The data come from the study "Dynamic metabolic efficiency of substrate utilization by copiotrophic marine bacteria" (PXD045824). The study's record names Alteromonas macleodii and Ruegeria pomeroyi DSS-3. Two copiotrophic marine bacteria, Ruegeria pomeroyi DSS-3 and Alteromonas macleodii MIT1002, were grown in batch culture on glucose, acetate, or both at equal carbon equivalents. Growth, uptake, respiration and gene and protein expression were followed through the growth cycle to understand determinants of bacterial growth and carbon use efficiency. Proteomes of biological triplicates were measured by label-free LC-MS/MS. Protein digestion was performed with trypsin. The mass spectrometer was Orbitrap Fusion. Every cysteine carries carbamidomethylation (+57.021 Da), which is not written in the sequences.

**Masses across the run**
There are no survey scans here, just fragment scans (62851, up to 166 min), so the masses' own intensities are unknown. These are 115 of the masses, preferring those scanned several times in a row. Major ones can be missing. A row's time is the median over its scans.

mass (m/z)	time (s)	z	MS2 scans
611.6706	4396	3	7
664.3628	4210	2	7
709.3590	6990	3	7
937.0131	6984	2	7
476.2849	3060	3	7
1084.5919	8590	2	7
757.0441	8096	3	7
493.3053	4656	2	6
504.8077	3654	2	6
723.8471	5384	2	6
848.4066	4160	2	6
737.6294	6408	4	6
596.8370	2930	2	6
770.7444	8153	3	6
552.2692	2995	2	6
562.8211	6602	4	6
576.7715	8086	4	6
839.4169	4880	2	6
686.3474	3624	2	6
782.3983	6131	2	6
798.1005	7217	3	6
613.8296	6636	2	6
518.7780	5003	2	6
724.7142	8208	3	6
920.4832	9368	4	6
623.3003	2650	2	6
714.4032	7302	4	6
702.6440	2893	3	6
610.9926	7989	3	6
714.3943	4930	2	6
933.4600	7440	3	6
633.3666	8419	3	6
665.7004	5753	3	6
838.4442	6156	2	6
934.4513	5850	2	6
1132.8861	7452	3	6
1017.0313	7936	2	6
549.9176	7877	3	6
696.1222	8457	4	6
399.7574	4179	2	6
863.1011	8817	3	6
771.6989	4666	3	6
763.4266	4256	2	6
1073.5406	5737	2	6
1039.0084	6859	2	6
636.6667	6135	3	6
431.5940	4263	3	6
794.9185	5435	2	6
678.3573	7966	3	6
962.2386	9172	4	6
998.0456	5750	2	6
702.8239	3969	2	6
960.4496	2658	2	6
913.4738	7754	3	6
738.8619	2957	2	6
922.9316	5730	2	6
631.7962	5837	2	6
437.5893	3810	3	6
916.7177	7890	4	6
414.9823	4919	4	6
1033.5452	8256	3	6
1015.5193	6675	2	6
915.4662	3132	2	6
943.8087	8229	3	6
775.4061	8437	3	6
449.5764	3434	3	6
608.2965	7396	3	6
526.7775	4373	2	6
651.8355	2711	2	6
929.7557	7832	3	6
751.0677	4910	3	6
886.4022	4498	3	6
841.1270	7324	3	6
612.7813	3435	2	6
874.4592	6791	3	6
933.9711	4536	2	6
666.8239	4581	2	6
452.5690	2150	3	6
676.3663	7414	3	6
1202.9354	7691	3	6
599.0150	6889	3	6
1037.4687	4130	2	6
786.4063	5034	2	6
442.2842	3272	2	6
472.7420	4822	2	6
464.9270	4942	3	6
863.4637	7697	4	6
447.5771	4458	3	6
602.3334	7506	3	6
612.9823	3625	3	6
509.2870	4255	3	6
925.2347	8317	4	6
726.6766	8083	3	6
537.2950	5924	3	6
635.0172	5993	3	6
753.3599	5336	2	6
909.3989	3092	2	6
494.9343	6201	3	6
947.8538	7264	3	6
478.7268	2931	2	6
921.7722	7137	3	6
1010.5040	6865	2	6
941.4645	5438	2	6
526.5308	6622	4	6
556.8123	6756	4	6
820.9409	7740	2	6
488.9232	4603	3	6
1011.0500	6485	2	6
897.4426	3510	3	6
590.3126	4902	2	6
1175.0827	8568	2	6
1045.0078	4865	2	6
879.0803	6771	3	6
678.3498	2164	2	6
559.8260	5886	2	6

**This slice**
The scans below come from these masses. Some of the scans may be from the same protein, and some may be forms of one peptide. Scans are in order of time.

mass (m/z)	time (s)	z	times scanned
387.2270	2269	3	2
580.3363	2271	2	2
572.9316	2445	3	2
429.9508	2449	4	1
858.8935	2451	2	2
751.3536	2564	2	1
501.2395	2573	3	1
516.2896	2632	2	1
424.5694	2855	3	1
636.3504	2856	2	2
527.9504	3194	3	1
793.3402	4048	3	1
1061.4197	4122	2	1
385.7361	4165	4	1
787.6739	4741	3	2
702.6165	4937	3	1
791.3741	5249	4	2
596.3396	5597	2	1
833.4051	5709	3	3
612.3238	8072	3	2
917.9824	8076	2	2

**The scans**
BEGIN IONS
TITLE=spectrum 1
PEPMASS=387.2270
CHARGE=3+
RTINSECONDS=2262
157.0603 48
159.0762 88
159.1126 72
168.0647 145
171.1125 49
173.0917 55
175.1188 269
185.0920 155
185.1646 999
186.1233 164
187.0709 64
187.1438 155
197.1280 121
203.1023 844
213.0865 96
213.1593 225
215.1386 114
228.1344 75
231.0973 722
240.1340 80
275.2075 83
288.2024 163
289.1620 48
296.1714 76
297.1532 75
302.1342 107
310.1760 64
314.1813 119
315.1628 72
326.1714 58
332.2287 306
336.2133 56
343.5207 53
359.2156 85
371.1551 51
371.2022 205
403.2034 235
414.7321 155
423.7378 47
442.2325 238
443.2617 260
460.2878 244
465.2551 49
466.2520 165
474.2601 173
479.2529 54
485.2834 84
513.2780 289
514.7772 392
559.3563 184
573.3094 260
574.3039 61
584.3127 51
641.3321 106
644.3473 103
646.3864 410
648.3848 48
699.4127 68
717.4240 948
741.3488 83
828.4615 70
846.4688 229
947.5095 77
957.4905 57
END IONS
Peak labels:
- 185.1646: a2
- 717.4240: y7
- 203.1023: internal-TE-CO
- 231.0973: internal-TE
- 646.3864: y6
- 332.2287: y3
- 443.2617: y4-NH3
- 460.2878: y4
- 846.4688: y8
- 213.1593: b2
- 559.3563: y5
- 474.2601: y9²⁺
- 186.1233: internal-GK
- 187.1438: internal-LT-CO
- 414.7321: y8-H2O²⁺
- 197.1280: internal-LT-H2O
- 314.1813: internal-QGK
- 215.1386: internal-LT
- 302.1342: internal-TEA
- 213.0865: internal-TE-H2O
- 159.0762: internal-AS
- 359.2156: y7²⁺
- 275.2075: y2
- 947.5095: y9
- 228.1344: internal-VQ
- 699.4127: y7-H2O
- 465.2551: y9-H2O²⁺
- 423.7378: y8²⁺
Top hit: VLTEASVQGKK
Posterior probability: 0.99
Source protein: DNA-directed RNA polymerase subunit beta' (rpoC, Q5LMQ6)

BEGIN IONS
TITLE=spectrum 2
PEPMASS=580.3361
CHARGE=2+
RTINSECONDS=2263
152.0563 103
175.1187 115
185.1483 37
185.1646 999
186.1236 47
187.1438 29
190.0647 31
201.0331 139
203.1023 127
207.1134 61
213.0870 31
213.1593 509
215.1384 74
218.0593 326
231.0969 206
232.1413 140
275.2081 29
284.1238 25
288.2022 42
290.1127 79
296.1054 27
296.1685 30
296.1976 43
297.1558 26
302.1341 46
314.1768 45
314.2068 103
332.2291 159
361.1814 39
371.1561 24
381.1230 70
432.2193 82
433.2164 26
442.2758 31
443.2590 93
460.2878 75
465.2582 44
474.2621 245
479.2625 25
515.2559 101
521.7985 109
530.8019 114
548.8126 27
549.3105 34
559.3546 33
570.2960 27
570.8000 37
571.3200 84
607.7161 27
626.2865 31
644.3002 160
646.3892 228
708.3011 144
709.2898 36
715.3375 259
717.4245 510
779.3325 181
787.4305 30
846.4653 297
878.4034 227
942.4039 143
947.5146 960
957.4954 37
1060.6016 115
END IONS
The same neutral mass as scan 1, in a different charge state and at about the same time. Recurring here: that scan's y3, y4, y5, y6, y7, y8, y9 and y9²⁺.
Peak labels:
- 185.1646: a2
- 947.5146: y9
- 717.4245: y7
- 213.1593: b2
- 846.4653: y8
- 474.2621: y9²⁺
- 646.3892: y6
- 231.0969: internal-TE
- 332.2291: y3
- 203.1023: internal-TE-CO
- 1060.6016: y10
- 530.8019: y10²⁺
- 521.7985: y10-H2O²⁺
- 314.2068: b3
- 443.2590: y4-NH3
- 460.2878: y4
- 215.1384: internal-LT
- 186.1236: internal-GK
- 302.1341: internal-TEA
- 465.2582: y9-H2O²⁺
- 296.1976: b3-H2O
- 559.3546: y5
- 442.2758: y4-H2O
- 213.0870: internal-TE-H2O
- 275.2081: y2
- 187.1438: internal-LT-CO
- 284.1238: internal-TEA-H2O
Top hit: VLTEASVQGKK
Posterior probability: 0.99
Source protein: DNA-directed RNA polymerase subunit beta' (rpoC, Q5LMQ6)
Likely co-fragmented peptide: GCYAEM(ox)AEGR (2+), giving y1 175.1187, b2 218.0593, y2 232.1413, y3 361.1814, b3 381.1230, y4 432.2193, y6 708.3011, y7 779.3325, y8 942.4039

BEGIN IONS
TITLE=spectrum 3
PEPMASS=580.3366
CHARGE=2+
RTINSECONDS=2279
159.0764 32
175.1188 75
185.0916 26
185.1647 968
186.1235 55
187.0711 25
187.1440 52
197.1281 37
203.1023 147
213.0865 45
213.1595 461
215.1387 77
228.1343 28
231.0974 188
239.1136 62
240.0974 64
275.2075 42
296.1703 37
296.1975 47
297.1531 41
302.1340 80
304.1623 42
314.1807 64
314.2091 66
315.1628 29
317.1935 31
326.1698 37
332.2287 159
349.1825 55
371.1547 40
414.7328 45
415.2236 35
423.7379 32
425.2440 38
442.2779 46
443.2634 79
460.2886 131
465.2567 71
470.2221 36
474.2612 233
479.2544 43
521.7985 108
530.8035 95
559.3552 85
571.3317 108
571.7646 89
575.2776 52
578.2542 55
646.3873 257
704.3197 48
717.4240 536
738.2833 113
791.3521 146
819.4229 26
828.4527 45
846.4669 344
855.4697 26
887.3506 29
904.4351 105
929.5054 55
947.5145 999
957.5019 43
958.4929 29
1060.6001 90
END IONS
The same neutral mass as scan 1, at another charge and at about the same time. The peaks in common include that scan's y4, y5, y6, y7, y8, y8²⁺, y9 and y9²⁺.
Peak labels:
- 947.5145: y9
- 185.1647: a2
- 717.4240: y7
- 213.1595: b2
- 846.4669: y8
- 646.3873: y6
- 474.2612: y9²⁺
- 231.0974: internal-TE
- 332.2287: y3
- 203.1023: internal-TE-CO
- 460.2886: y4
- 521.7985: y10-H2O²⁺
- 571.3317: p-H2O²⁺
- 530.8035: y10²⁺
- 1060.6001: y10
- 559.3552: y5
- 302.1340: internal-TEA
- 443.2634: y4-NH3
- 215.1387: internal-LT
- 465.2567: y9-H2O²⁺
- 314.2091: b3
- 314.1807: internal-QGK
- 929.5054: y9-H2O
- 186.1235: internal-GK
- 187.1440: internal-LT-CO
- 296.1975: b3-H2O
- 442.2779: y4-H2O
- 213.0865: internal-TE-H2O
- 828.4527: b8
- 414.7328: y8-H2O²⁺
- 275.2075: y2
- 197.1281: internal-LT-H2O
- 415.2236: y8-NH3²⁺
- 159.0764: internal-AS
- 423.7379: y8²⁺
- 228.1343: internal-VQ
Top hit: VLTEASVQGKK
Posterior probability: 0.99
Source protein: DNA-directed RNA polymerase subunit beta' (rpoC, Q5LMQ6)

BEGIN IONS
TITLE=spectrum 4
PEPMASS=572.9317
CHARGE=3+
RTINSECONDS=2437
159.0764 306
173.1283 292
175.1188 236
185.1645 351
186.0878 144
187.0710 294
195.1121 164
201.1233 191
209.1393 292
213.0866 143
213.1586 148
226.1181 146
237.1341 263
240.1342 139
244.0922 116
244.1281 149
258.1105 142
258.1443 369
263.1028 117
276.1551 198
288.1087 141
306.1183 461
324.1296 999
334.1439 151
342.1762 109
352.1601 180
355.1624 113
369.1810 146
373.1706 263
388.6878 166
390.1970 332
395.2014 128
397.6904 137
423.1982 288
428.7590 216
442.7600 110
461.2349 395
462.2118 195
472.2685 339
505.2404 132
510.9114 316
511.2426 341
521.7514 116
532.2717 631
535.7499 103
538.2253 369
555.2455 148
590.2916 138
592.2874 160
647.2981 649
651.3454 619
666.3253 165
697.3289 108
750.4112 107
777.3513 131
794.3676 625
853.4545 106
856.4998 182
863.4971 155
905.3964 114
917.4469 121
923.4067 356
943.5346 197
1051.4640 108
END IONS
Peak labels:
- 324.1296: b3
- 647.2981: y6
- 532.2717: y5
- 794.3676: b7
- 306.1183: b3-H2O
- 461.2349: y4
- 258.1443: y2-H2O
- 538.2253: b5
- 923.4067: b8
- 511.2426: y13³⁺ iso1
- 390.1970: y3
- 510.9114: y13³⁺
- 159.0764: a2
- 187.0710: b2
- 209.1393: internal-HV-CO
- 423.1982: b4
- 237.1341: internal-HV
- 373.1706: y3-NH3
- 276.1551: y2
- 462.2118: b8²⁺
- 352.1601: internal-HVD
- 388.6878: b7-H2O²⁺
- 666.3253: b6
- 244.1281: internal-DK
- 186.0878: internal-AN
- 258.1105: internal-QE
- 590.2916: y10²⁺
- 397.6904: b7²⁺
- 777.3513: b7-NH3
- 395.2014: a4
- 263.1028: internal-FD
- 244.0922: internal-NE
- 905.3964: b8-H2O
- 697.3289: y12²⁺
- 1051.4640: y9
- 535.7499: b9²⁺
Top hit: GEHVDKQEFDAANEK
Posterior probability: 0.99
Source protein: DNA-directed RNA polymerase subunit beta' (rpoC, Q5LMQ6)

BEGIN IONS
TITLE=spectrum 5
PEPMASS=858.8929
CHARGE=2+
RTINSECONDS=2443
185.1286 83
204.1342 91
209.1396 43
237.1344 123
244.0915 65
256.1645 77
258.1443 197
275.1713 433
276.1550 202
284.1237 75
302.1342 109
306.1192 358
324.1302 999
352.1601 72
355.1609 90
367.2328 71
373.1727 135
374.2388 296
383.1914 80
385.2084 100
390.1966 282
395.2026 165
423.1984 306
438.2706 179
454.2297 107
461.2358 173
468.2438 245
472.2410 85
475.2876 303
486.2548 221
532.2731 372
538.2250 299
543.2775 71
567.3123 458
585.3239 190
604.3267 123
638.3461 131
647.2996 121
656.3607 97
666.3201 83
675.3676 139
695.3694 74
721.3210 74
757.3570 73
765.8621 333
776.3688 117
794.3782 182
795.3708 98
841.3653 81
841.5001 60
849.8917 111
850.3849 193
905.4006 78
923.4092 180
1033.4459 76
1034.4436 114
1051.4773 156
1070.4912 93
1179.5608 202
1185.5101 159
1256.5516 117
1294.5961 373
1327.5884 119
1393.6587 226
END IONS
The same neutral mass as scan 4, in a different charge state and at about the same time. Shared peaks include scan 4's b6, b7, y2, y3, y4, y5, y6 and y9.
Peak labels:
- 324.1302: b3
- 1294.5961: y11
- 532.2731: y5
- 306.1192: b3-H2O
- 765.8621: y13²⁺
- 423.1984: b4
- 538.2250: b5
- 390.1966: y3
- 1393.6587: y12
- 276.1550: y2
- 1179.5608: y10
- 258.1443: y2-H2O
- 850.3849: p-NH3²⁺
- 794.3782: b7
- 461.2358: y4
- 395.2026: a4
- 1185.5101: b10
- 1051.4773: y9
- 373.1727: y3-NH3
- 237.1344: internal-HV
- 647.2996: y6
- 1327.5884: b12
- 1256.5516: b11
- 776.3688: b7-H2O
- 1034.4436: y9-NH3
- 849.8917: p-H2O²⁺
- 1070.4912: b9
- 666.3201: b6
- 721.3210: b13²⁺
- 352.1601: internal-HVD
- 244.0915: internal-NE
- 209.1396: internal-HV-CO
Top hit: GEHVDKQEFDAANEK
Posterior probability: 0.98
Source protein: DNA-directed RNA polymerase subunit beta' (rpoC, Q5LMQ6)

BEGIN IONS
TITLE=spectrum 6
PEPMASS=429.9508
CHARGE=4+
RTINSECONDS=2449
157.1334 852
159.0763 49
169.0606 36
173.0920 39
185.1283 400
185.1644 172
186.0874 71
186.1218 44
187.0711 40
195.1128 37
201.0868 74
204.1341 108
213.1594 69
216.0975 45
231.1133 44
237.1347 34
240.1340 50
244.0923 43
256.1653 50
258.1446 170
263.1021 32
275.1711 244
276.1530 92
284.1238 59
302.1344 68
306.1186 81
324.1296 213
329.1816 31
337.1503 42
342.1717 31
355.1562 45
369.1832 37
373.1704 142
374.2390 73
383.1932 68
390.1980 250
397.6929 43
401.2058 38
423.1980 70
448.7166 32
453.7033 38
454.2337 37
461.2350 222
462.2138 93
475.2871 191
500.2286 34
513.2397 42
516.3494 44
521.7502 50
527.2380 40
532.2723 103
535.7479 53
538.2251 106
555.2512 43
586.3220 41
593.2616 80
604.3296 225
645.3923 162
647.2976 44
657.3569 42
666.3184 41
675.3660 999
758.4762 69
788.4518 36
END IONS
Same neutral mass as scan 4, in a different charge state and at about the same time. Recurring here: that scan's b7²⁺, b8²⁺, b9²⁺, y2, y3, y4, y5 and y6.
Peak labels:
- 390.1980: y3
- 461.2350: y4
- 324.1296: b3
- 258.1446: y2-H2O
- 373.1704: y3-NH3
- 538.2251: b5
- 532.2723: y5
- 462.2138: b8²⁺
- 276.1530: y2
- 306.1186: b3-H2O
- 593.2616: b10²⁺
- 423.1980: b4
- 535.7479: b9²⁺
- 159.0763: a2
- 647.2976: y6
- 397.6929: b7²⁺
- 666.3184: b6
- 187.0711: b2
- 527.2380: b9-NH3²⁺
- 453.7033: b8-NH3²⁺
- 169.0606: b2-H2O
Top hit: GEHVDKQEFDAANEK
Posterior probability: 0.99
Source protein: DNA-directed RNA polymerase subunit beta' (rpoC, Q5LMQ6)

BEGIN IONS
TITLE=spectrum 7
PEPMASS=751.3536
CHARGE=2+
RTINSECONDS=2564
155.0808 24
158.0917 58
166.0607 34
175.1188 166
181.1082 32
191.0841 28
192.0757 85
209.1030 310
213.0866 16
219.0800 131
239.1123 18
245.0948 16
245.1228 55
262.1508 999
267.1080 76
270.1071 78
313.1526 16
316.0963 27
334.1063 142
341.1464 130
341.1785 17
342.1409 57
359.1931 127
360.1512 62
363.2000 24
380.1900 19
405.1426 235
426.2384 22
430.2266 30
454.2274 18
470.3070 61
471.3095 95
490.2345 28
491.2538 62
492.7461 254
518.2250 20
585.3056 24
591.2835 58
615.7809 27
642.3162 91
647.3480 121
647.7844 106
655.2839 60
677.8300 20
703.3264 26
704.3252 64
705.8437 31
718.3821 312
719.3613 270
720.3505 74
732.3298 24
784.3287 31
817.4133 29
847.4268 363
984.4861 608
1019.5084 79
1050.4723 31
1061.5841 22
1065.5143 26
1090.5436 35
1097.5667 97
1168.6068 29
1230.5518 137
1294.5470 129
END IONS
Peak labels:
- 262.1508: y2
- 984.4861: y9
- 847.4268: y8
- 718.3821: y7
- 719.3613: p-CH4SO²⁺
- 492.7461: y9²⁺
- 405.1426: b4
- 175.1188: y1
- 334.1063: b3
- 219.0800: b2
- 341.1464: b4-CH4SO
- 647.3480: y6
- 1097.5667: y10
- 642.3162: y12²⁺
- 270.1071: b3-CH4SO
- 267.1080: internal-HE
- 491.2538: y4
- 655.2839: b6
- 158.0917: y1-NH3
- 591.2835: b6-CH4SO
- 245.1228: y2-NH3
- 784.3287: b7
- 1168.6068: y11
- 490.2345: a5
- 191.0841: a2
- 316.0963: b3-H2O
- 155.0808: b2-CH4SO
- 363.2000: y3
- 518.2250: b5
- 677.8300: y13²⁺
- 380.1900: internal-IHE
- 239.1123: internal-HE-CO
- 454.2274: b5-CH4SO
Top hit: M(ox)ADAIHEAGVQTSR
Posterior probability: 0.99
Source protein: DNA-directed RNA polymerase subunit beta' (rpoC, Q5LMQ6)

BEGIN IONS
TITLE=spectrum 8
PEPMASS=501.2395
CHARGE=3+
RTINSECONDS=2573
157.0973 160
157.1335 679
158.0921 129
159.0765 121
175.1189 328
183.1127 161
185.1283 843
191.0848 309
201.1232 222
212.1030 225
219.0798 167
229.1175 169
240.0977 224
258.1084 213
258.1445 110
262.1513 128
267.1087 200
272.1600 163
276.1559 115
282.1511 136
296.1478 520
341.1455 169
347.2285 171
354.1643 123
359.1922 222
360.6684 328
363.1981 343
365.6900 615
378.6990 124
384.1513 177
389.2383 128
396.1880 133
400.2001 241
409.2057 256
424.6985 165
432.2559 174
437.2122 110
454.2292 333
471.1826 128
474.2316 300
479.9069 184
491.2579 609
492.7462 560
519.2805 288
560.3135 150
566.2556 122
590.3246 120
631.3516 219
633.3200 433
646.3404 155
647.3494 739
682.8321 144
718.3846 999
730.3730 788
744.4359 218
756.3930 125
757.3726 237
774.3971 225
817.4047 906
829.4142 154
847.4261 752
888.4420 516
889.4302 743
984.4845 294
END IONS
The same neutral mass as scan 7, at another charge and at about the same time. Recurring here: scan 7's y2, y3, y4, y6, y7, y8, y9 and y9²⁺.
Peak labels:
- 718.3846: y7
- 847.4261: y8
- 647.3494: y6
- 491.2579: y4
- 492.7462: y9²⁺
- 633.3200: y12-H2O²⁺
- 363.1981: y3
- 454.2292: b5-CH4SO
- 175.1189: y1
- 191.0848: a2
- 474.2316: y4-NH3
- 984.4845: y9
- 258.1084: internal-ADA
- 479.9069: p-CH4SO³⁺
- 341.1455: b4-CH4SO
- 219.0798: b2
- 829.4142: y8-H2O
- 158.0921: y1-NH3
- 262.1513: y2
- 590.3246: y5
- 437.2122: internal-DAIH
Top hit: M(ox)ADAIHEAGVQTSR
Posterior probability: 0.99
Source protein: DNA-directed RNA polymerase subunit beta' (rpoC, Q5LMQ6)
Likely co-fragmented peptide: LDQQELEK (2+), giving b2 229.1175, y2 276.1559, y3 389.2383, y5 646.3404, y6 774.3971, y7 889.4302

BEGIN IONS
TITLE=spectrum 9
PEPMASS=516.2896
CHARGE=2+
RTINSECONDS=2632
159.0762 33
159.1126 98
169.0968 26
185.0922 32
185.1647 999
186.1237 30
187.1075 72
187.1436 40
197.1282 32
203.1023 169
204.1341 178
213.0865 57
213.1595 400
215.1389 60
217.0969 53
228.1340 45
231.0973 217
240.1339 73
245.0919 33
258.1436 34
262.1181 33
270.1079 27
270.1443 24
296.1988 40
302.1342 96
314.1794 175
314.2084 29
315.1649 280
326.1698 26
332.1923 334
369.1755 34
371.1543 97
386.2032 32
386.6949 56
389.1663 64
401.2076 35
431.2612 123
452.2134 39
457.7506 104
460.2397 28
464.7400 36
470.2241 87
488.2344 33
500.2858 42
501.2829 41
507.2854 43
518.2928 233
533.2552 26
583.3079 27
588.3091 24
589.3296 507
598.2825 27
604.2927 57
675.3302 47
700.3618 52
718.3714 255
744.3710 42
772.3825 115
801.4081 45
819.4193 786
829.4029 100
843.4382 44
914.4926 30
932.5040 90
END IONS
Against scan 2, the neutral mass is about 128.09 Da lighter. Shared peaks include that scan's b2 and b3. Moved by the same mass: that scan's y3 to 204.1341 (y2 here), y4 to 332.1923 (y3 here), y5 to 431.2612 (y4 here), y6 to 518.2928 (y5 here), y7 to 589.3296 (y6 here).
Peak labels:
- 185.1647: a2
- 819.4193: y8
- 589.3296: y6
- 213.1595: b2
- 332.1923: y3
- 315.1649: y3-NH3
- 718.3714: y7
- 518.2928: y5
- 231.0973: internal-TE
- 204.1341: y2
- 314.1794: y3-H2O
- 203.1023: internal-TE-CO
- 431.2612: y4
- 457.7506: y9-H2O²⁺
- 302.1342: internal-TEA
- 932.5040: y9
- 240.1339: internal-ASV-H2O
- 187.1075: y2-NH3
- 389.1663: internal-TEAS
- 215.1389: internal-LT
- 213.0865: internal-TE-H2O
- 700.3618: y7-H2O
- 801.4081: y8-H2O
- 228.1340: internal-VQ
- 507.2854: p-H2O²⁺
- 500.2858: y5-H2O
- 296.1988: b3-H2O
- 187.1436: internal-LT-CO
- 401.2076: y8-H2O²⁺
- 258.1436: internal-ASV
- 159.0762: internal-AS
- 386.2032: internal-ASVQ
- 197.1282: internal-LT-H2O
- 186.1237: y2-H2O
- 914.4926: y9-H2O
- 314.2084: b3
- 583.3079: b6-H2O
Top hit: VLTEASVQGK
Posterior probability: 0.99
Source protein: DNA-directed RNA polymerase subunit beta' (rpoC, Q5LMQ6)
Likely co-fragmented peptide: FNPAAAGEEK (2+), giving b2 262.1181, y5 533.2552, y6 604.2927, y7 675.3302, y8 772.3825

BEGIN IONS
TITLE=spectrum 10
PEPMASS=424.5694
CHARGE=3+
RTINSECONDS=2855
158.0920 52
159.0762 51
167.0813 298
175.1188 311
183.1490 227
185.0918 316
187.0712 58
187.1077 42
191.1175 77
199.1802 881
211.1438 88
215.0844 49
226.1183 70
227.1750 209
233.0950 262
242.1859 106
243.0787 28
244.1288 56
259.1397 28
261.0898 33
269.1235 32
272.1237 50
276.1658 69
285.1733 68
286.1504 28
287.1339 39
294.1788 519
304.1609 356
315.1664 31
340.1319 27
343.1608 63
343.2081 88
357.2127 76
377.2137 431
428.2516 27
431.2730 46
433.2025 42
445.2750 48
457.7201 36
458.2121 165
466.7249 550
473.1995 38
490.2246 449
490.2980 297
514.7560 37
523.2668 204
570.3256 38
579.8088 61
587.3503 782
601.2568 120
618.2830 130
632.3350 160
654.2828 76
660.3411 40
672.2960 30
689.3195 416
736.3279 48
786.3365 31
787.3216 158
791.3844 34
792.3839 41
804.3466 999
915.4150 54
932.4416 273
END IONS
Peak labels:
- 804.3466: y7
- 199.1802: a2
- 466.7249: y8²⁺
- 490.2246: y4
- 689.3195: y6
- 304.1609: y2
- 175.1188: y1
- 932.4416: y8
- 227.1750: b2
- 523.2668: y9²⁺
- 458.2121: y8-NH3²⁺
- 787.3216: y7-NH3
- 618.2830: y5
- 601.2568: y5-NH3
- 242.1859: internal-IK
- 357.2127: internal-IKD
- 579.8088: y10²⁺
- 187.0712: internal-DA
- 244.1288: internal-KD
- 915.4150: y8-NH3
- 158.0920: y1-NH3
- 159.0762: internal-DA-CO
- 433.2025: y3
- 287.1339: y2-NH3
- 473.1995: y4-NH3
- 514.7560: y9-NH3²⁺
- 457.7201: y8-H2O²⁺
- 786.3365: y7-H2O
- 315.1664: internal-KDA
- 672.2960: y6-NH3
- 286.1504: y2-H2O
- 428.2516: internal-IKDA
Top hit: LLIKDAQGEER
Posterior probability: 0.99
Source protein: DNA-directed RNA polymerase subunit beta' (rpoC, Q5LMQ6)

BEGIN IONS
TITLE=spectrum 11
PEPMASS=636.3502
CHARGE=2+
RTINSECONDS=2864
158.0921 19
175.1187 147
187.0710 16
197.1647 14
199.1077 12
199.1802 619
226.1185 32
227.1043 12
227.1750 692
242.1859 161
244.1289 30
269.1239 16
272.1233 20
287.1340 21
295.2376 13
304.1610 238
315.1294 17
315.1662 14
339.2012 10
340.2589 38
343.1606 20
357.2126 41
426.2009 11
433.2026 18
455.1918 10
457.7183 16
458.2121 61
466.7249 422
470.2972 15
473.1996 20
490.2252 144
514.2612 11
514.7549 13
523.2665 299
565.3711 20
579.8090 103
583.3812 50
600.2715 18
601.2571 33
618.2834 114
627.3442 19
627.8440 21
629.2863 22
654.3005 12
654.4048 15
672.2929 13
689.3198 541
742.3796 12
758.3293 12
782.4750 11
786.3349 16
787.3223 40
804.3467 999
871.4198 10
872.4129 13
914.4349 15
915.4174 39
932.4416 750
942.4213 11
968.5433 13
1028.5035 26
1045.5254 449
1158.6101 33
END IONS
The same neutral mass as scan 10, at another charge and at about the same time. Shared peaks include scan 10's y4, y5, y6, y7, y8, y8²⁺, y9²⁺ and y10²⁺.
Peak labels:
- 804.3467: y7
- 932.4416: y8
- 227.1750: b2
- 199.1802: a2
- 689.3198: y6
- 1045.5254: y9
- 466.7249: y8²⁺
- 523.2665: y9²⁺
- 304.1610: y2
- 242.1859: internal-IK
- 175.1187: y1
- 490.2252: y4
- 618.2834: y5
- 579.8090: y10²⁺
- 458.2121: y8-NH3²⁺
- 583.3812: b5
- 357.2126: internal-IKD
- 787.3223: y7-NH3
- 915.4174: y8-NH3
- 340.2589: b3
- 1158.6101: y10
- 601.2571: y5-NH3
- 244.1289: internal-KD
- 1028.5035: y9-NH3
- 627.8440: p-H2O²⁺ iso1
- 287.1340: y2-NH3
- 473.1996: y4-NH3
- 565.3711: b5-H2O
- 158.0921: y1-NH3
- 627.3442: p-H2O²⁺
- 600.2715: y5-H2O
- 433.2026: y3
- 315.1294: internal-DAQ
- 457.7183: y8-H2O²⁺
- 786.3349: y7-H2O
- 187.0710: internal-DA
- 470.2972: internal-LIKD
- 914.4349: y8-H2O
- 315.1662: internal-KDA
- 968.5433: b9
- 514.7549: y9-NH3²⁺
- 672.2929: y6-NH3
- 514.2612: y9-H2O²⁺
- 782.4750: b7
Top hit: LLIKDAQGEER
Posterior probability: 0.99
Source protein: DNA-directed RNA polymerase subunit beta' (rpoC, Q5LMQ6)

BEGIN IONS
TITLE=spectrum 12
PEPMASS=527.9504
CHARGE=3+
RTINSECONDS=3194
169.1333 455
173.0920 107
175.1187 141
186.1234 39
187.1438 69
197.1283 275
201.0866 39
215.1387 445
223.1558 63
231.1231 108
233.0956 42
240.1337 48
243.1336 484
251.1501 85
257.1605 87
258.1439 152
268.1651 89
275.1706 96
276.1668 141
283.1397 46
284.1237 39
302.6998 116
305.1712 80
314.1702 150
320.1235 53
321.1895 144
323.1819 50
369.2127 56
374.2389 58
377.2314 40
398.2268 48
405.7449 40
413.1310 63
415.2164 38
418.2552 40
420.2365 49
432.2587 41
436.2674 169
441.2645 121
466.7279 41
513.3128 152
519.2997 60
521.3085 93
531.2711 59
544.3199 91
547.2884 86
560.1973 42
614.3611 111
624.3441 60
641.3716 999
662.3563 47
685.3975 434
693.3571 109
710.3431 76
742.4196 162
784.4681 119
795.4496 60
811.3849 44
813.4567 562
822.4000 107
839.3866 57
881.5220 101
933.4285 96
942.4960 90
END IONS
Peak labels:
- 436.2674: b4
- 258.1439: y2-NH3
- 693.3571: y6
- 822.4000: y7
- 275.1706: y2
- 933.4285: y8-NH3
- 521.3085: y4
- 257.1605: y2-H2O
- 305.1712: b3-H2O
- 531.2711: b10²⁺
- 374.2389: y3
- 323.1819: b3
- 466.7279: y8-H2O²⁺
- 418.2552: b4-H2O
- 186.1234: b2
Top hit: GKHIPVQEGDFVQK
Posterior probability: 0.90
Source protein: DNA-directed RNA polymerase subunit beta' (rpoC, Q5LMQ6)
Likely co-fragmented peptide: LEATPGQLAR (2+), giving y1 175.1187, b2 243.1336, b3 314.1702, b4 415.2164, y5 544.3199, y6 641.3716, y7 742.4196, y8 813.4567, y9 942.4960

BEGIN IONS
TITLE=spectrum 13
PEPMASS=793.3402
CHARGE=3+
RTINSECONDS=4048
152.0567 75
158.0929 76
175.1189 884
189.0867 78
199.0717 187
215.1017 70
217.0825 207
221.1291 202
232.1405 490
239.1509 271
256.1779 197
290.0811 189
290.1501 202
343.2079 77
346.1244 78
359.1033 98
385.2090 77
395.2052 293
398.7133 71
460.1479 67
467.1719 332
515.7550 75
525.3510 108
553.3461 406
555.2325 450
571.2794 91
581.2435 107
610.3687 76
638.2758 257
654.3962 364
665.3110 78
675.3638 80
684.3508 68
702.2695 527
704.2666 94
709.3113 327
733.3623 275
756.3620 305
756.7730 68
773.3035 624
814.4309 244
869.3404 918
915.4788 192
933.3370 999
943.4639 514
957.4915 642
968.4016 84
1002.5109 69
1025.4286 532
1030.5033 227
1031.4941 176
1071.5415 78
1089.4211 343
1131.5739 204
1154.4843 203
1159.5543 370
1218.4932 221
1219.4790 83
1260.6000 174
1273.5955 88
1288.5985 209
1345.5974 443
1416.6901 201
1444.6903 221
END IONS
Peak labels:
- 933.3370: y7
- 869.3404: y7-CH4SO
- 175.1189: y1
- 773.3035: y6
- 1025.4286: y9-CH4SO
- 702.2695: y5
- 943.4639: b8
- 232.1405: y2
- 555.2325: y4
- 1345.5974: b12
- 553.3461: b5
- 1159.5543: b10
- 654.3962: b6
- 1089.4211: y9
- 467.1719: y7²⁺
- 709.3113: y6-CH4SO
- 395.2052: y3
- 239.1509: b2-NH3
- 638.2758: y5-CH4SO
- 814.4309: b7
- 1030.5033: b9
- 1218.4932: y10
- 1444.6903: b13
- 1288.5985: b11
- 217.0825: internal-ES
- 256.1779: b2
- 290.0811: internal-CE
- 199.0717: internal-ES-H2O
- 525.3510: a5
- 571.2794: b10-H2O²⁺
- 968.4016: y8-CH4SO
- 346.1244: internal-ESE
- 189.0867: internal-ES-CO
- 343.2079: b3
- 158.0929: y1-NH3
- 515.7550: b9²⁺
- 398.7133: b7-H2O²⁺
- 1002.5109: a9
Top hit: VRSPLTCESEEGVCAM(ox)CYGR picked at isotope +1
Posterior probability: 0.99
Source protein: DNA-directed RNA polymerase subunit beta' (rpoC, Q5LMQ6)

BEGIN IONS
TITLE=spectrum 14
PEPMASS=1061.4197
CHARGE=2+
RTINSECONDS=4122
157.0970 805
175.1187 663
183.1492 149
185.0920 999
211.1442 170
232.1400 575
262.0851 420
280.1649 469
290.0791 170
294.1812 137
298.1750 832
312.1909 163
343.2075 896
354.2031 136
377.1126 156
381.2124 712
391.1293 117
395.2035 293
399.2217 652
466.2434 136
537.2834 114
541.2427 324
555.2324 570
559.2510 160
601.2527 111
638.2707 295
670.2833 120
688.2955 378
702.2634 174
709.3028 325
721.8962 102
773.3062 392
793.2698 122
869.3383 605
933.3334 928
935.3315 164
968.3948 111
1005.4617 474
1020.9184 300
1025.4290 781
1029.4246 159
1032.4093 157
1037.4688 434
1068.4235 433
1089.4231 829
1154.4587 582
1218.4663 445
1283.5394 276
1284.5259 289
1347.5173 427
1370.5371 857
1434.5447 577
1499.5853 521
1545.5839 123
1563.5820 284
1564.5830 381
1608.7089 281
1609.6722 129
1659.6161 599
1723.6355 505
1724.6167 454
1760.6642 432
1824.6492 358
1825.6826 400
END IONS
Peak labels:
- 185.0920: b2
- 933.3334: y7
- 1370.5371: y12-CH4SO
- 298.1750: b3
- 1089.4231: y9
- 157.0970: a2
- 1025.4290: y9-CH4SO
- 381.2124: b4-H2O
- 175.1187: y1
- 399.2217: b4
- 869.3383: y7-CH4SO
- 1659.6161: y14-CH4SO
- 1434.5447: y12
- 232.1400: y2
- 555.2324: y4
- 1499.5853: y13-CH4SO
- 280.1649: b3-H2O
- 1218.4663: y10
- 1760.6642: y15-CH4SO
- 1347.5173: y11
- 262.0851: internal-TC
- 773.3062: y6
- 1564.5830: y13 iso1
- 688.2955: b6
- 1824.6492: y15
- 709.3028: y6-CH4SO
- 541.2427: b5-H2O
- 638.2707: y5-CH4SO
- 395.2035: y3
- 1563.5820: y13
- 702.2634: y5
- 211.1442: internal-PL
- 290.0791: internal-CE
- 312.1909: internal-PLT
- 559.2510: b5
- 1029.4246: p-CH4SO²⁺
- 1032.4093: y8
- 377.1126: internal-CES
- 183.1492: internal-PL-CO
- 294.1812: internal-PLT-H2O
- 1545.5839: y13-H2O
- 670.2833: b6-H2O
- 391.1293: internal-TCE
Top hit: SPLTCESEEGVCAM(ox)CYGR
Posterior probability: 0.99
Source protein: DNA-directed RNA polymerase subunit beta' (rpoC, Q5LMQ6)

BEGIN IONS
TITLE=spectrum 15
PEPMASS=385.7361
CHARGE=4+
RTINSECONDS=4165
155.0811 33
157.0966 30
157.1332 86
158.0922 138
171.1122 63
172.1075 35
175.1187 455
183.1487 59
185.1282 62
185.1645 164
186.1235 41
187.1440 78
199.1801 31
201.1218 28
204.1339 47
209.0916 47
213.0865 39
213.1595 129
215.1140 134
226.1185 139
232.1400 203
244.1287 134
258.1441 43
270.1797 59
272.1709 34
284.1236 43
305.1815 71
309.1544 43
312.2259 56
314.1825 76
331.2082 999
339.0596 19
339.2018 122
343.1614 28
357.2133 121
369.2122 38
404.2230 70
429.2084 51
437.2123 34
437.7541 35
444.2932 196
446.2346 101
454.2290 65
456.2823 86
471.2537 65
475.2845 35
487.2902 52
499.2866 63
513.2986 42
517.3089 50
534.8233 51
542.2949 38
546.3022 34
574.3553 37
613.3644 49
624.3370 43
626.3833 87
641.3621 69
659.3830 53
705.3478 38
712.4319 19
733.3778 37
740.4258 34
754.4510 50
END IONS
Peak labels:
- 331.2082: y3
- 175.1187: y1
- 232.1400: y2
- 444.2932: y4
- 185.1645: internal-LV-CO
- 226.1185: b2-H2O
- 158.0922: y1-NH3
- 244.1287: b2
- 215.1140: y2-NH3
- 213.1595: internal-LV
- 339.2018: b3-H2O
- 357.2133: b3
- 626.3833: b6
- 456.2823: b4
- 314.1825: y3-NH3
- 305.1815: b6-NH3²⁺
- 471.2537: internal-KENV
- 171.1122: internal-GL
- 499.2866: b9²⁺
- 270.1797: internal-LVG
- 312.2259: internal-VIV
- 258.1441: internal-KE
- 513.2986: b5
- 157.0966: internal-VG
- 343.1614: internal-ENV
Top hit: DKLVGLKENVIVGR
Posterior probability: 0.99
Source protein: DNA-directed RNA polymerase subunit beta' (rpoC, Q5LMQ6)

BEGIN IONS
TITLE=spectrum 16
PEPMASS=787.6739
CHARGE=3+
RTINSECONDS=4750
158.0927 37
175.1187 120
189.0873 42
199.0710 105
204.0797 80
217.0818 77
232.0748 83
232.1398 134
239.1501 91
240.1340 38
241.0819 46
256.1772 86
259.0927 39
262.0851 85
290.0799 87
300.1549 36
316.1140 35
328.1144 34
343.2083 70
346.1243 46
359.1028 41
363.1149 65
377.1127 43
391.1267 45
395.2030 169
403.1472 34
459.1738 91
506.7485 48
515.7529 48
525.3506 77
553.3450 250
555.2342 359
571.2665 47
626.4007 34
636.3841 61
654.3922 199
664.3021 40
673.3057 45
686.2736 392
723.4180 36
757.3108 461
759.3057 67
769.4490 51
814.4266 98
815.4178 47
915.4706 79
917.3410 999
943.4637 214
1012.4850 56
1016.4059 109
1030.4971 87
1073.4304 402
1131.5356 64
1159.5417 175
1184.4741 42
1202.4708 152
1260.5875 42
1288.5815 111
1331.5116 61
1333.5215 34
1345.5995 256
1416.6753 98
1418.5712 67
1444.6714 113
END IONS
Relative to scan 14, this peptide measures about 239.18 Da heavier. Recurring here: that scan's y1, y2, y3 and y4.
Peak labels:
- 917.3410: y7
- 757.3108: y6
- 1073.4304: y9
- 686.2736: y5
- 555.2342: y4
- 1345.5995: b12
- 553.3450: b5
- 943.4637: b8
- 654.3922: b6
- 1159.5417: b10
- 395.2030: y3
- 1202.4708: y10
- 232.1398: y2
- 175.1187: y1
- 1444.6714: b13
- 1288.5815: b11
- 1016.4059: y8
- 199.0710: internal-ES-H2O
- 814.4266: b7
- 1416.6753: a13
- 239.1501: b2-NH3
- 459.1738: y7²⁺
- 1030.4971: b9
- 290.0799: internal-CE
- 256.1772: b2
- 262.0851: internal-TC
- 232.0748: internal-CA
- 204.0797: internal-CA-CO
- 915.4706: a8
- 525.3506: a5
- 217.0818: internal-ES
- 343.2083: b3
- 363.1149: internal-CAM
- 636.3841: b6-H2O
- 1331.5116: y11
- 1012.4850: b9-H2O
- 506.7485: b9-H2O²⁺
- 515.7529: b9²⁺
- 571.2665: b10-H2O²⁺
- 346.1243: internal-ESE
- 241.0819: internal-EE-H2O
- 673.3057: b12²⁺
- 391.1267: internal-TCE
- 377.1127: internal-CES
- 189.0873: internal-ES-CO
- 1260.5875: a11
- 359.1028: internal-CES-H2O
- 664.3021: b12-H2O²⁺
- 259.0927: internal-EE
- 158.0927: y1-NH3
- 316.1140: internal-EEG
- 403.1472: internal-SEEG
- 626.4007: a6
- 328.1144: internal-ESE-H2O
Top hit: VRSPLTCESEEGVCAMCYGR
Posterior probability: 0.99
Source protein: DNA-directed RNA polymerase subunit beta' (rpoC, Q5LMQ6)

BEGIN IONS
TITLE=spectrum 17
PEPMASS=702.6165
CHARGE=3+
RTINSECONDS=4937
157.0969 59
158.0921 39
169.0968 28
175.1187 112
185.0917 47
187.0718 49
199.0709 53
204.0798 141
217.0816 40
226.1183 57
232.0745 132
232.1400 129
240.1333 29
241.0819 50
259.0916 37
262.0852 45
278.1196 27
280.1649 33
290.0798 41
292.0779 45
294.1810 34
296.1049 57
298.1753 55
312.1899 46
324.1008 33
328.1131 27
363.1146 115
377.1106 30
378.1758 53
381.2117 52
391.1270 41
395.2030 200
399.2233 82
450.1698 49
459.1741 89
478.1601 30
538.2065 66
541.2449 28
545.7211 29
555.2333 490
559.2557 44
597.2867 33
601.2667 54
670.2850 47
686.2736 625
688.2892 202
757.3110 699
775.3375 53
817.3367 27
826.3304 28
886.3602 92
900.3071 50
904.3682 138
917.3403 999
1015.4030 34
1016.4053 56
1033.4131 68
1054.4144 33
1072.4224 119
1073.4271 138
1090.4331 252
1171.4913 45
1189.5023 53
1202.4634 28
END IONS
Compared with scan 14, the neutral mass is about 16.00 Da lighter. The peaks in common include that scan's b3, b4, b5, b6, y1, y2, y3 and y4. Moved by the same mass: scan 14's y5 to 686.2736, y6 to 757.3110, y7 to 917.3403, y8 to 1016.4053, y9 to 1073.4271.
Peak labels:
- 917.3403: y7
- 757.3110: y6
- 686.2736: y5
- 555.2333: y4
- 1090.4331: b10
- 688.2892: b6
- 395.2030: y3
- 204.0798: internal-CA-CO
- 904.3682: b8
- 1073.4271: y9
- 232.0745: internal-CA
- 232.1400: y2
- 1072.4224: b10-H2O
- 363.1146: internal-CAM
- 175.1187: y1
- 886.3602: b8-H2O
- 459.1741: y7²⁺
- 399.2233: b4
- 1033.4131: b9
- 538.2065: y4-NH3
- 157.0969: a2
- 296.1049: internal-CY-CO
- 1016.4053: y8
- 298.1753: b3
- 601.2667: internal-PLTCE
- 1189.5023: b11
- 199.0709: internal-ES-H2O
- 378.1758: y3-NH3
- 381.2117: b4-H2O
- 241.0819: internal-EE-H2O
- 900.3071: y7-NH3
- 187.0718: internal-EG
- 670.2850: b6-H2O
- 185.0917: b2
- 312.1899: internal-PLT
- 262.0852: internal-TC
- 1171.4913: b11-H2O
- 292.0779: internal-MC
- 559.2557: b5
- 290.0798: internal-CE
- 391.1270: internal-TCE
- 217.0816: internal-ES
- 158.0921: y1-NH3
- 259.0916: internal-EE
- 294.1810: internal-PLT-H2O
- 1015.4030: b9-H2O
- 324.1008: internal-CY
- 280.1649: b3-H2O
- 478.1601: internal-TCES
- 377.1106: internal-CES
- 1202.4634: y10
- 541.2449: b5-H2O
- 278.1196: y4²⁺
Top hit: SPLTCESEEGVCAMCYGR
Posterior probability: 0.99
Source protein: DNA-directed RNA polymerase subunit beta' (rpoC, Q5LMQ6)

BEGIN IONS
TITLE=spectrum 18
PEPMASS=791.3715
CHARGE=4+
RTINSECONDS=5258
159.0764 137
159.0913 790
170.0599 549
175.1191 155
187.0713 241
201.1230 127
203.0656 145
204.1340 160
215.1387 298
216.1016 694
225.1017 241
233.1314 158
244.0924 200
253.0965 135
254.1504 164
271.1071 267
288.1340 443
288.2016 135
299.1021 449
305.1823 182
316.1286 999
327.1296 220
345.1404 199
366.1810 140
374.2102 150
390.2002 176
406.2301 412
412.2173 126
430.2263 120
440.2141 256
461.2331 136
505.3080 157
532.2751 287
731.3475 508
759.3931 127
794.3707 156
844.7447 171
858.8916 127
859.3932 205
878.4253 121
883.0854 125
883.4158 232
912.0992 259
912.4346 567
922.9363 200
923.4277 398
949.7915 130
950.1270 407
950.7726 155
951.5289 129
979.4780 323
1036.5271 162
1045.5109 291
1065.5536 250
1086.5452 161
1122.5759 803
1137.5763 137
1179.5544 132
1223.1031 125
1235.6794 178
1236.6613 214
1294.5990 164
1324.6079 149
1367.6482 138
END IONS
Relative to scan 6, this peptide measures about 1445.68 Da heavier. Shared peaks include that scan's y3, y4 and y5.
Peak labels:
- 316.1286: b2
- 159.0913: Imm-W
- 912.4346: y25³⁺ iso1
- 288.1340: a2
- 950.1270: y26³⁺ iso1
- 923.4277: y8
- 979.4780: y17²⁺
- 532.2751: y5
- 912.0992: y25³⁺
- 883.4158: y24³⁺ iso1
- 859.3932: y15²⁺ iso1
- 922.9363: y16²⁺
- 390.2002: y3
- 844.7447: y23³⁺
- 1294.5990: y11
- 1086.5452: y19²⁺
- 794.3707: y7
- 1367.6482: y25²⁺
- 461.2331: y4
- 1179.5544: y10
- 949.7915: y26³⁺
- 858.8916: y15²⁺
- 883.0854: y24³⁺
- 1223.1031: y22²⁺
Top hit: WEISDSGDTTLLKGEHVDKQEFDAANEK
Posterior probability: 0.90
Source protein: DNA-directed RNA polymerase subunit beta' (rpoC, Q5LMQ6)

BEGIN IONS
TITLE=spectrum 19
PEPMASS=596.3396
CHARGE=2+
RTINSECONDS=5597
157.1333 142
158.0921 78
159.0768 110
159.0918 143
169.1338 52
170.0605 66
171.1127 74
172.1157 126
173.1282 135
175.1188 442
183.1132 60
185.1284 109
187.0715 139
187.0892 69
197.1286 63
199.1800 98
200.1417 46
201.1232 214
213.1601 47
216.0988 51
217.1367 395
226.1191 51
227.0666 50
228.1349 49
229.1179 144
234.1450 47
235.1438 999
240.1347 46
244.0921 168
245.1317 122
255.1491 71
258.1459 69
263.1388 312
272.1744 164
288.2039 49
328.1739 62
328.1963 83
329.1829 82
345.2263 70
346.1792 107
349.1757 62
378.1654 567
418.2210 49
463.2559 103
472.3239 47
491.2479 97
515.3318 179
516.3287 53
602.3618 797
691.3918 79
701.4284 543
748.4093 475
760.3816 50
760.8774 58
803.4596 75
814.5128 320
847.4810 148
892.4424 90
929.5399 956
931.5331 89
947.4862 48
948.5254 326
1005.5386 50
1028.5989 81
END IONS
Peak labels:
- 235.1438: a2
- 929.5399: y9
- 602.3618: y6
- 378.1654: b3
- 701.4284: y7
- 175.1188: y1
- 814.5128: y8
- 263.1388: b2
- 201.1232: internal-DL-CO
- 515.3318: y5
- 229.1179: internal-DL
- 157.1333: internal-IA-CO
- 185.1284: internal-IA
- 463.2559: a4
- 491.2479: b4
- 328.1963: y3-NH3
- 329.1829: internal-SGIA
- 1028.5989: y10
- 158.0921: y1-NH3
- 171.1127: internal-GI
- 345.2263: y3
- 258.1459: internal-SGI
- 213.1601: internal-LV
- 240.1347: internal-SGI-H2O
Top hit: YVDLVSGIAVR
Posterior probability: 0.99
Source protein: DNA-directed RNA polymerase subunit beta' (rpoC, Q5LMQ6)

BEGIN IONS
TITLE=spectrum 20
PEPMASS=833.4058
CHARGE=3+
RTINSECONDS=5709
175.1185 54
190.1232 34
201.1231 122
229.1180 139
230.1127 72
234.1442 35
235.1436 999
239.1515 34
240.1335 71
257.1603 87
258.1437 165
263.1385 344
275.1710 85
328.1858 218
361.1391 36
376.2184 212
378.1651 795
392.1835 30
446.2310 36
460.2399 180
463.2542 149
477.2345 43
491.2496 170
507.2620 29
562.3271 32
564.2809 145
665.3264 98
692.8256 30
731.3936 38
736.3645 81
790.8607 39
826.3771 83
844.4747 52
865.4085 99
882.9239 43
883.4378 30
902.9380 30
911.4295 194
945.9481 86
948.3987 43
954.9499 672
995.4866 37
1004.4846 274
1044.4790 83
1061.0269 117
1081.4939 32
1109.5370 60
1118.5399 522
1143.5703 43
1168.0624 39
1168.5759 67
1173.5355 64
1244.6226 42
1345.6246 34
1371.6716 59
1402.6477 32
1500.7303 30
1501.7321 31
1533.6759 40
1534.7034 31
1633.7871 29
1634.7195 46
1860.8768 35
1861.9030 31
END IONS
Compared with scan 19, this peptide measures about 1306.53 Da heavier. Shared peaks include that scan's b2, b3 and b4.
Peak labels:
- 235.1436: a2
- 378.1651: b3
- 954.9499: y18²⁺
- 1118.5399: y21²⁺
- 263.1385: b2
- 1004.4846: y19²⁺
- 328.1858: internal-VDL
- 376.2184: y3
- 911.4295: y17²⁺
- 491.2496: b4
- 258.1437: y2-NH3
- 463.2542: a4
- 564.2809: y5
- 229.1180: internal-DL
- 201.1231: internal-DL-CO
- 1061.0269: y20²⁺
- 865.4085: y8
- 665.3264: y6
- 257.1603: y2-H2O
- 945.9481: y18-H2O²⁺
- 275.1710: y2
- 826.3771: y15²⁺
- 736.3645: y7
- 230.1127: internal-TQ
- 1109.5370: y21-H2O²⁺
- 1634.7195: y15-NH3
- 882.9239: y16²⁺
- 790.8607: y14²⁺
- 995.4866: y19-H2O²⁺
- 507.2620: y4
Top hit: YVDLVSGIAVRDETDEATGMTQK
Posterior probability: 0.99
Source protein: DNA-directed RNA polymerase subunit beta' (rpoC, Q5LMQ6)

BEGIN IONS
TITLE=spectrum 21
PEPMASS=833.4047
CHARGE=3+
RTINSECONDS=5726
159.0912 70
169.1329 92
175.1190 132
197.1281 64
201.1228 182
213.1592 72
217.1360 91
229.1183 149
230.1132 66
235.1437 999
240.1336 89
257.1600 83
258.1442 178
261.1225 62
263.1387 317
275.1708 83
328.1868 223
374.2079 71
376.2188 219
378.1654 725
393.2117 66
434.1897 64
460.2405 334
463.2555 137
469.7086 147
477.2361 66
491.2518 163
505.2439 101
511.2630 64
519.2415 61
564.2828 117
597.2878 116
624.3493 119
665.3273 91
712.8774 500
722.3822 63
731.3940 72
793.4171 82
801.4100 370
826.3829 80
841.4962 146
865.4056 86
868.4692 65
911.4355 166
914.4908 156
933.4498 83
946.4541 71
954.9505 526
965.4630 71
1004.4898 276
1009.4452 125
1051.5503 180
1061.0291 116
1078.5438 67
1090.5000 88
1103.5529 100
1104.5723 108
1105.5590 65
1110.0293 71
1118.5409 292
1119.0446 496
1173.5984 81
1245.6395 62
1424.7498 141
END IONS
Same precursor as scan 20 and at about the same time. The peaks in common include scan 20's y6, y8, y15²⁺, y17²⁺, y18²⁺, y19²⁺, y20²⁺ and y21²⁺.
Peak labels:
- 235.1437: a2
- 378.1654: b3
- 954.9505: y18²⁺
- 1119.0446: y21²⁺ iso1
- 263.1387: b2
- 1118.5409: y21²⁺
- 1004.4898: y19²⁺
- 328.1868: internal-VDL
- 376.2188: y3
- 201.1228: internal-DL-CO
- 258.1442: y2-NH3
- 911.4355: y17²⁺
- 491.2518: b4
- 229.1183: internal-DL
- 463.2555: a4
- 564.2828: y5
- 1061.0291: y20²⁺
- 665.3273: y6
- 865.4056: y8
- 257.1600: y2-H2O
- 275.1708: y2
- 826.3829: y15²⁺
- 213.1592: internal-LV
- 1110.0293: y21-NH3²⁺
- 230.1132: internal-TQ
Top hit: YVDLVSGIAVRDETDEATGMTQK
Posterior probability: 0.99
Source protein: DNA-directed RNA polymerase subunit beta' (rpoC, Q5LMQ6)

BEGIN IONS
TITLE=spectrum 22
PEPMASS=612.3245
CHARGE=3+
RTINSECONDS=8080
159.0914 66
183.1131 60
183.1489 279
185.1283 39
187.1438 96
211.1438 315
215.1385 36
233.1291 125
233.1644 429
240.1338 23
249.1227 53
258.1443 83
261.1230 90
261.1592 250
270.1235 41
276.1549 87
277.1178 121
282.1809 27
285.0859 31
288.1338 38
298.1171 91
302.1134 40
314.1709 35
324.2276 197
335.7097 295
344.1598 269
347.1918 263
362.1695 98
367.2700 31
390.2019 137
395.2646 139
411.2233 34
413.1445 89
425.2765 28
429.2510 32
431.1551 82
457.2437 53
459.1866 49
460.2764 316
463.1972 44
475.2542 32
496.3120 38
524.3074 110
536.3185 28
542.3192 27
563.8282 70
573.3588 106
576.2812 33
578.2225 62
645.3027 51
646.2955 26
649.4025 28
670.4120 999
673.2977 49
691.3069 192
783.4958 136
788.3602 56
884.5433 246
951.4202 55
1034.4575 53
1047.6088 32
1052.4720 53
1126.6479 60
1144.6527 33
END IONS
Peak labels:
- 670.4120: y6
- 233.1644: a2
- 460.2764: y4
- 211.1438: internal-LP
- 335.7097: y6²⁺
- 183.1489: internal-LP-CO
- 344.1598: internal-PYT-H2O
- 347.1918: y3
- 261.1592: b2
- 884.5433: y8
- 324.2276: internal-LPI
- 691.3069: b5
- 395.2646: internal-PIIA
- 390.2019: b3
- 783.4958: y7
- 233.1291: internal-PY-CO
- 277.1178: internal-FE
- 524.3074: y9²⁺
- 573.3588: y5
- 362.1695: internal-PYT
- 187.1438: internal-TL-CO
- 261.1230: internal-PY
- 413.1445: internal-EWD-H2O
- 276.1549: y2
- 258.1443: y2-H2O
- 431.1551: internal-EWD
- 563.8282: y10-H2O²⁺
- 159.0914: Imm-W
- 578.2225: internal-FEWD
- 1126.6479: y10-H2O
- 788.3602: b6
- 951.4202: b7
- 1034.4575: b8-H2O
- 249.1227: internal-FE-CO
- 1052.4720: b8
- 673.2977: b5-H2O
- 463.1972: internal-FEW
- 302.1134: internal-WD
- 185.1283: internal-IA
- 215.1385: internal-TL
- 314.1709: internal-IAE
- 576.2812: b4
- 1144.6527: y10
- 1047.6088: y9
- 475.2542: internal-PYTL
- 425.2765: internal-TLPI
Top hit: LFEWDPYTLPIIAEK
Posterior probability: 0.99
Source protein: DNA-directed RNA polymerase subunit beta' (rpoC, Q5LMQ6)

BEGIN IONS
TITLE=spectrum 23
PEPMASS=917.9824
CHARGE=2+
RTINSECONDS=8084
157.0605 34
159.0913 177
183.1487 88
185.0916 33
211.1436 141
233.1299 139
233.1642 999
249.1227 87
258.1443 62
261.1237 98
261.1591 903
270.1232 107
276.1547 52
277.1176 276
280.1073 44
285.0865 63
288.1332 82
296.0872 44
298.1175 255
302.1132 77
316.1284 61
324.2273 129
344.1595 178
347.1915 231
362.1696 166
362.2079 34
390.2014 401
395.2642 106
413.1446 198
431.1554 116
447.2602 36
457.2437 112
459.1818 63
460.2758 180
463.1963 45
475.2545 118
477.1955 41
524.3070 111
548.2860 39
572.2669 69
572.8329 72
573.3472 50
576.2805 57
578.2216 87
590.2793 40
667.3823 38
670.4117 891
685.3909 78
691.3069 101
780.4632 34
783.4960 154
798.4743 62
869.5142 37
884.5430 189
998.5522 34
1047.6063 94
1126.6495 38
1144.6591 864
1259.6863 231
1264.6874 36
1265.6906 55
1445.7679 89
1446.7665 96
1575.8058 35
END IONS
The same neutral mass as scan 22, at another charge and at about the same time. Recurring here: scan 22's y3, y4, y6, y7, y8, y9, y9²⁺ and y10.
Peak labels:
- 233.1642: a2
- 261.1591: b2
- 670.4117: y6
- 1144.6591: y10
- 390.2014: b3
- 277.1176: internal-FE
- 298.1175: internal-EW-H2O
- 347.1915: y3
- 1259.6863: y11
- 413.1446: internal-EWD-H2O
- 884.5430: y8
- 460.2758: y4
- 344.1595: internal-PYT-H2O
- 159.0913: Imm-W
- 362.1696: internal-PYT
- 783.4960: y7
- 211.1436: internal-LP
- 233.1299: internal-PY-CO
- 324.2273: internal-LPI
- 475.2545: internal-PYTL
- 431.1554: internal-EWD
- 524.3070: y9²⁺
- 395.2642: internal-PIIA
- 691.3069: b5
- 261.1237: internal-PY
- 1446.7665: y12 iso1
- 1047.6063: y9
- 1445.7679: y12
- 183.1487: internal-LP-CO
- 578.2216: internal-FEWD
- 249.1227: internal-FE-CO
- 288.1332: internal-EW-CO
- 685.3909: internal-PYTLPI
- 302.1132: internal-WD
- 572.8329: y10²⁺
- 258.1443: y2-H2O
- 316.1284: internal-EW
- 576.2805: b4
- 276.1547: y2
- 463.1963: internal-FEW
- 477.1955: internal-DPYT
- 548.2860: a4
- 1126.6495: y10-H2O
- 362.2079: a3
Top hit: LFEWDPYTLPIIAEK
Posterior probability: 0.99
Source protein: DNA-directed RNA polymerase subunit beta' (rpoC, Q5LMQ6)

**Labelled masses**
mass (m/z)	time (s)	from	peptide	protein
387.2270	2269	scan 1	VLTEASVQGKK	rpoC
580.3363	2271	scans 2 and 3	VLTEASVQGKK	rpoC
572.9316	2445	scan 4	GEHVDKQEFDAANEK	rpoC
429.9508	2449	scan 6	GEHVDKQEFDAANEK	rpoC
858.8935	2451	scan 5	GEHVDKQEFDAANEK	rpoC
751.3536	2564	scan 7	M(ox)ADAIHEAGVQTSR	rpoC
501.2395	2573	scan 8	M(ox)ADAIHEAGVQTSR	rpoC
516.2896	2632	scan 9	VLTEASVQGK	rpoC
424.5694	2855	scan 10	LLIKDAQGEER	rpoC
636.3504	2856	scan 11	LLIKDAQGEER	rpoC
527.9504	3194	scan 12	GKHIPVQEGDFVQK	rpoC
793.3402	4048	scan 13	VRSPLTCESEEGVCAM(ox)CYGR picked at isotope +1	rpoC
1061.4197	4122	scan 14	SPLTCESEEGVCAM(ox)CYGR	rpoC
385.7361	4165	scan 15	DKLVGLKENVIVGR	rpoC
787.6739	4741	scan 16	VRSPLTCESEEGVCAMCYGR	rpoC
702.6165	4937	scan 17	SPLTCESEEGVCAMCYGR	rpoC
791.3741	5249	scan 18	WEISDSGDTTLLKGEHVDKQEFDAANEK	rpoC
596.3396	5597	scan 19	YVDLVSGIAVR	rpoC
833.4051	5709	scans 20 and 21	YVDLVSGIAVRDETDEATGMTQK	rpoC
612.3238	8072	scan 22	LFEWDPYTLPIIAEK	rpoC
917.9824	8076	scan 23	LFEWDPYTLPIIAEK	rpoC

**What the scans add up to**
- Scans 1, 2, 3, 4, 5, 6, 7, 8, 9, 10, 11, 12, 13, 14, 15, 16, 17, 18, 19, 20, 21, 22 and 23: 13 peptides of DNA-directed RNA polymerase subunit beta' (rpoC, Q5LMQ6). These scans cover residues 865-898, 978-988, 1013-1027, 1033-1055, 1188-1201, 1259-1286 and 1326-1350 of its 1413 residues.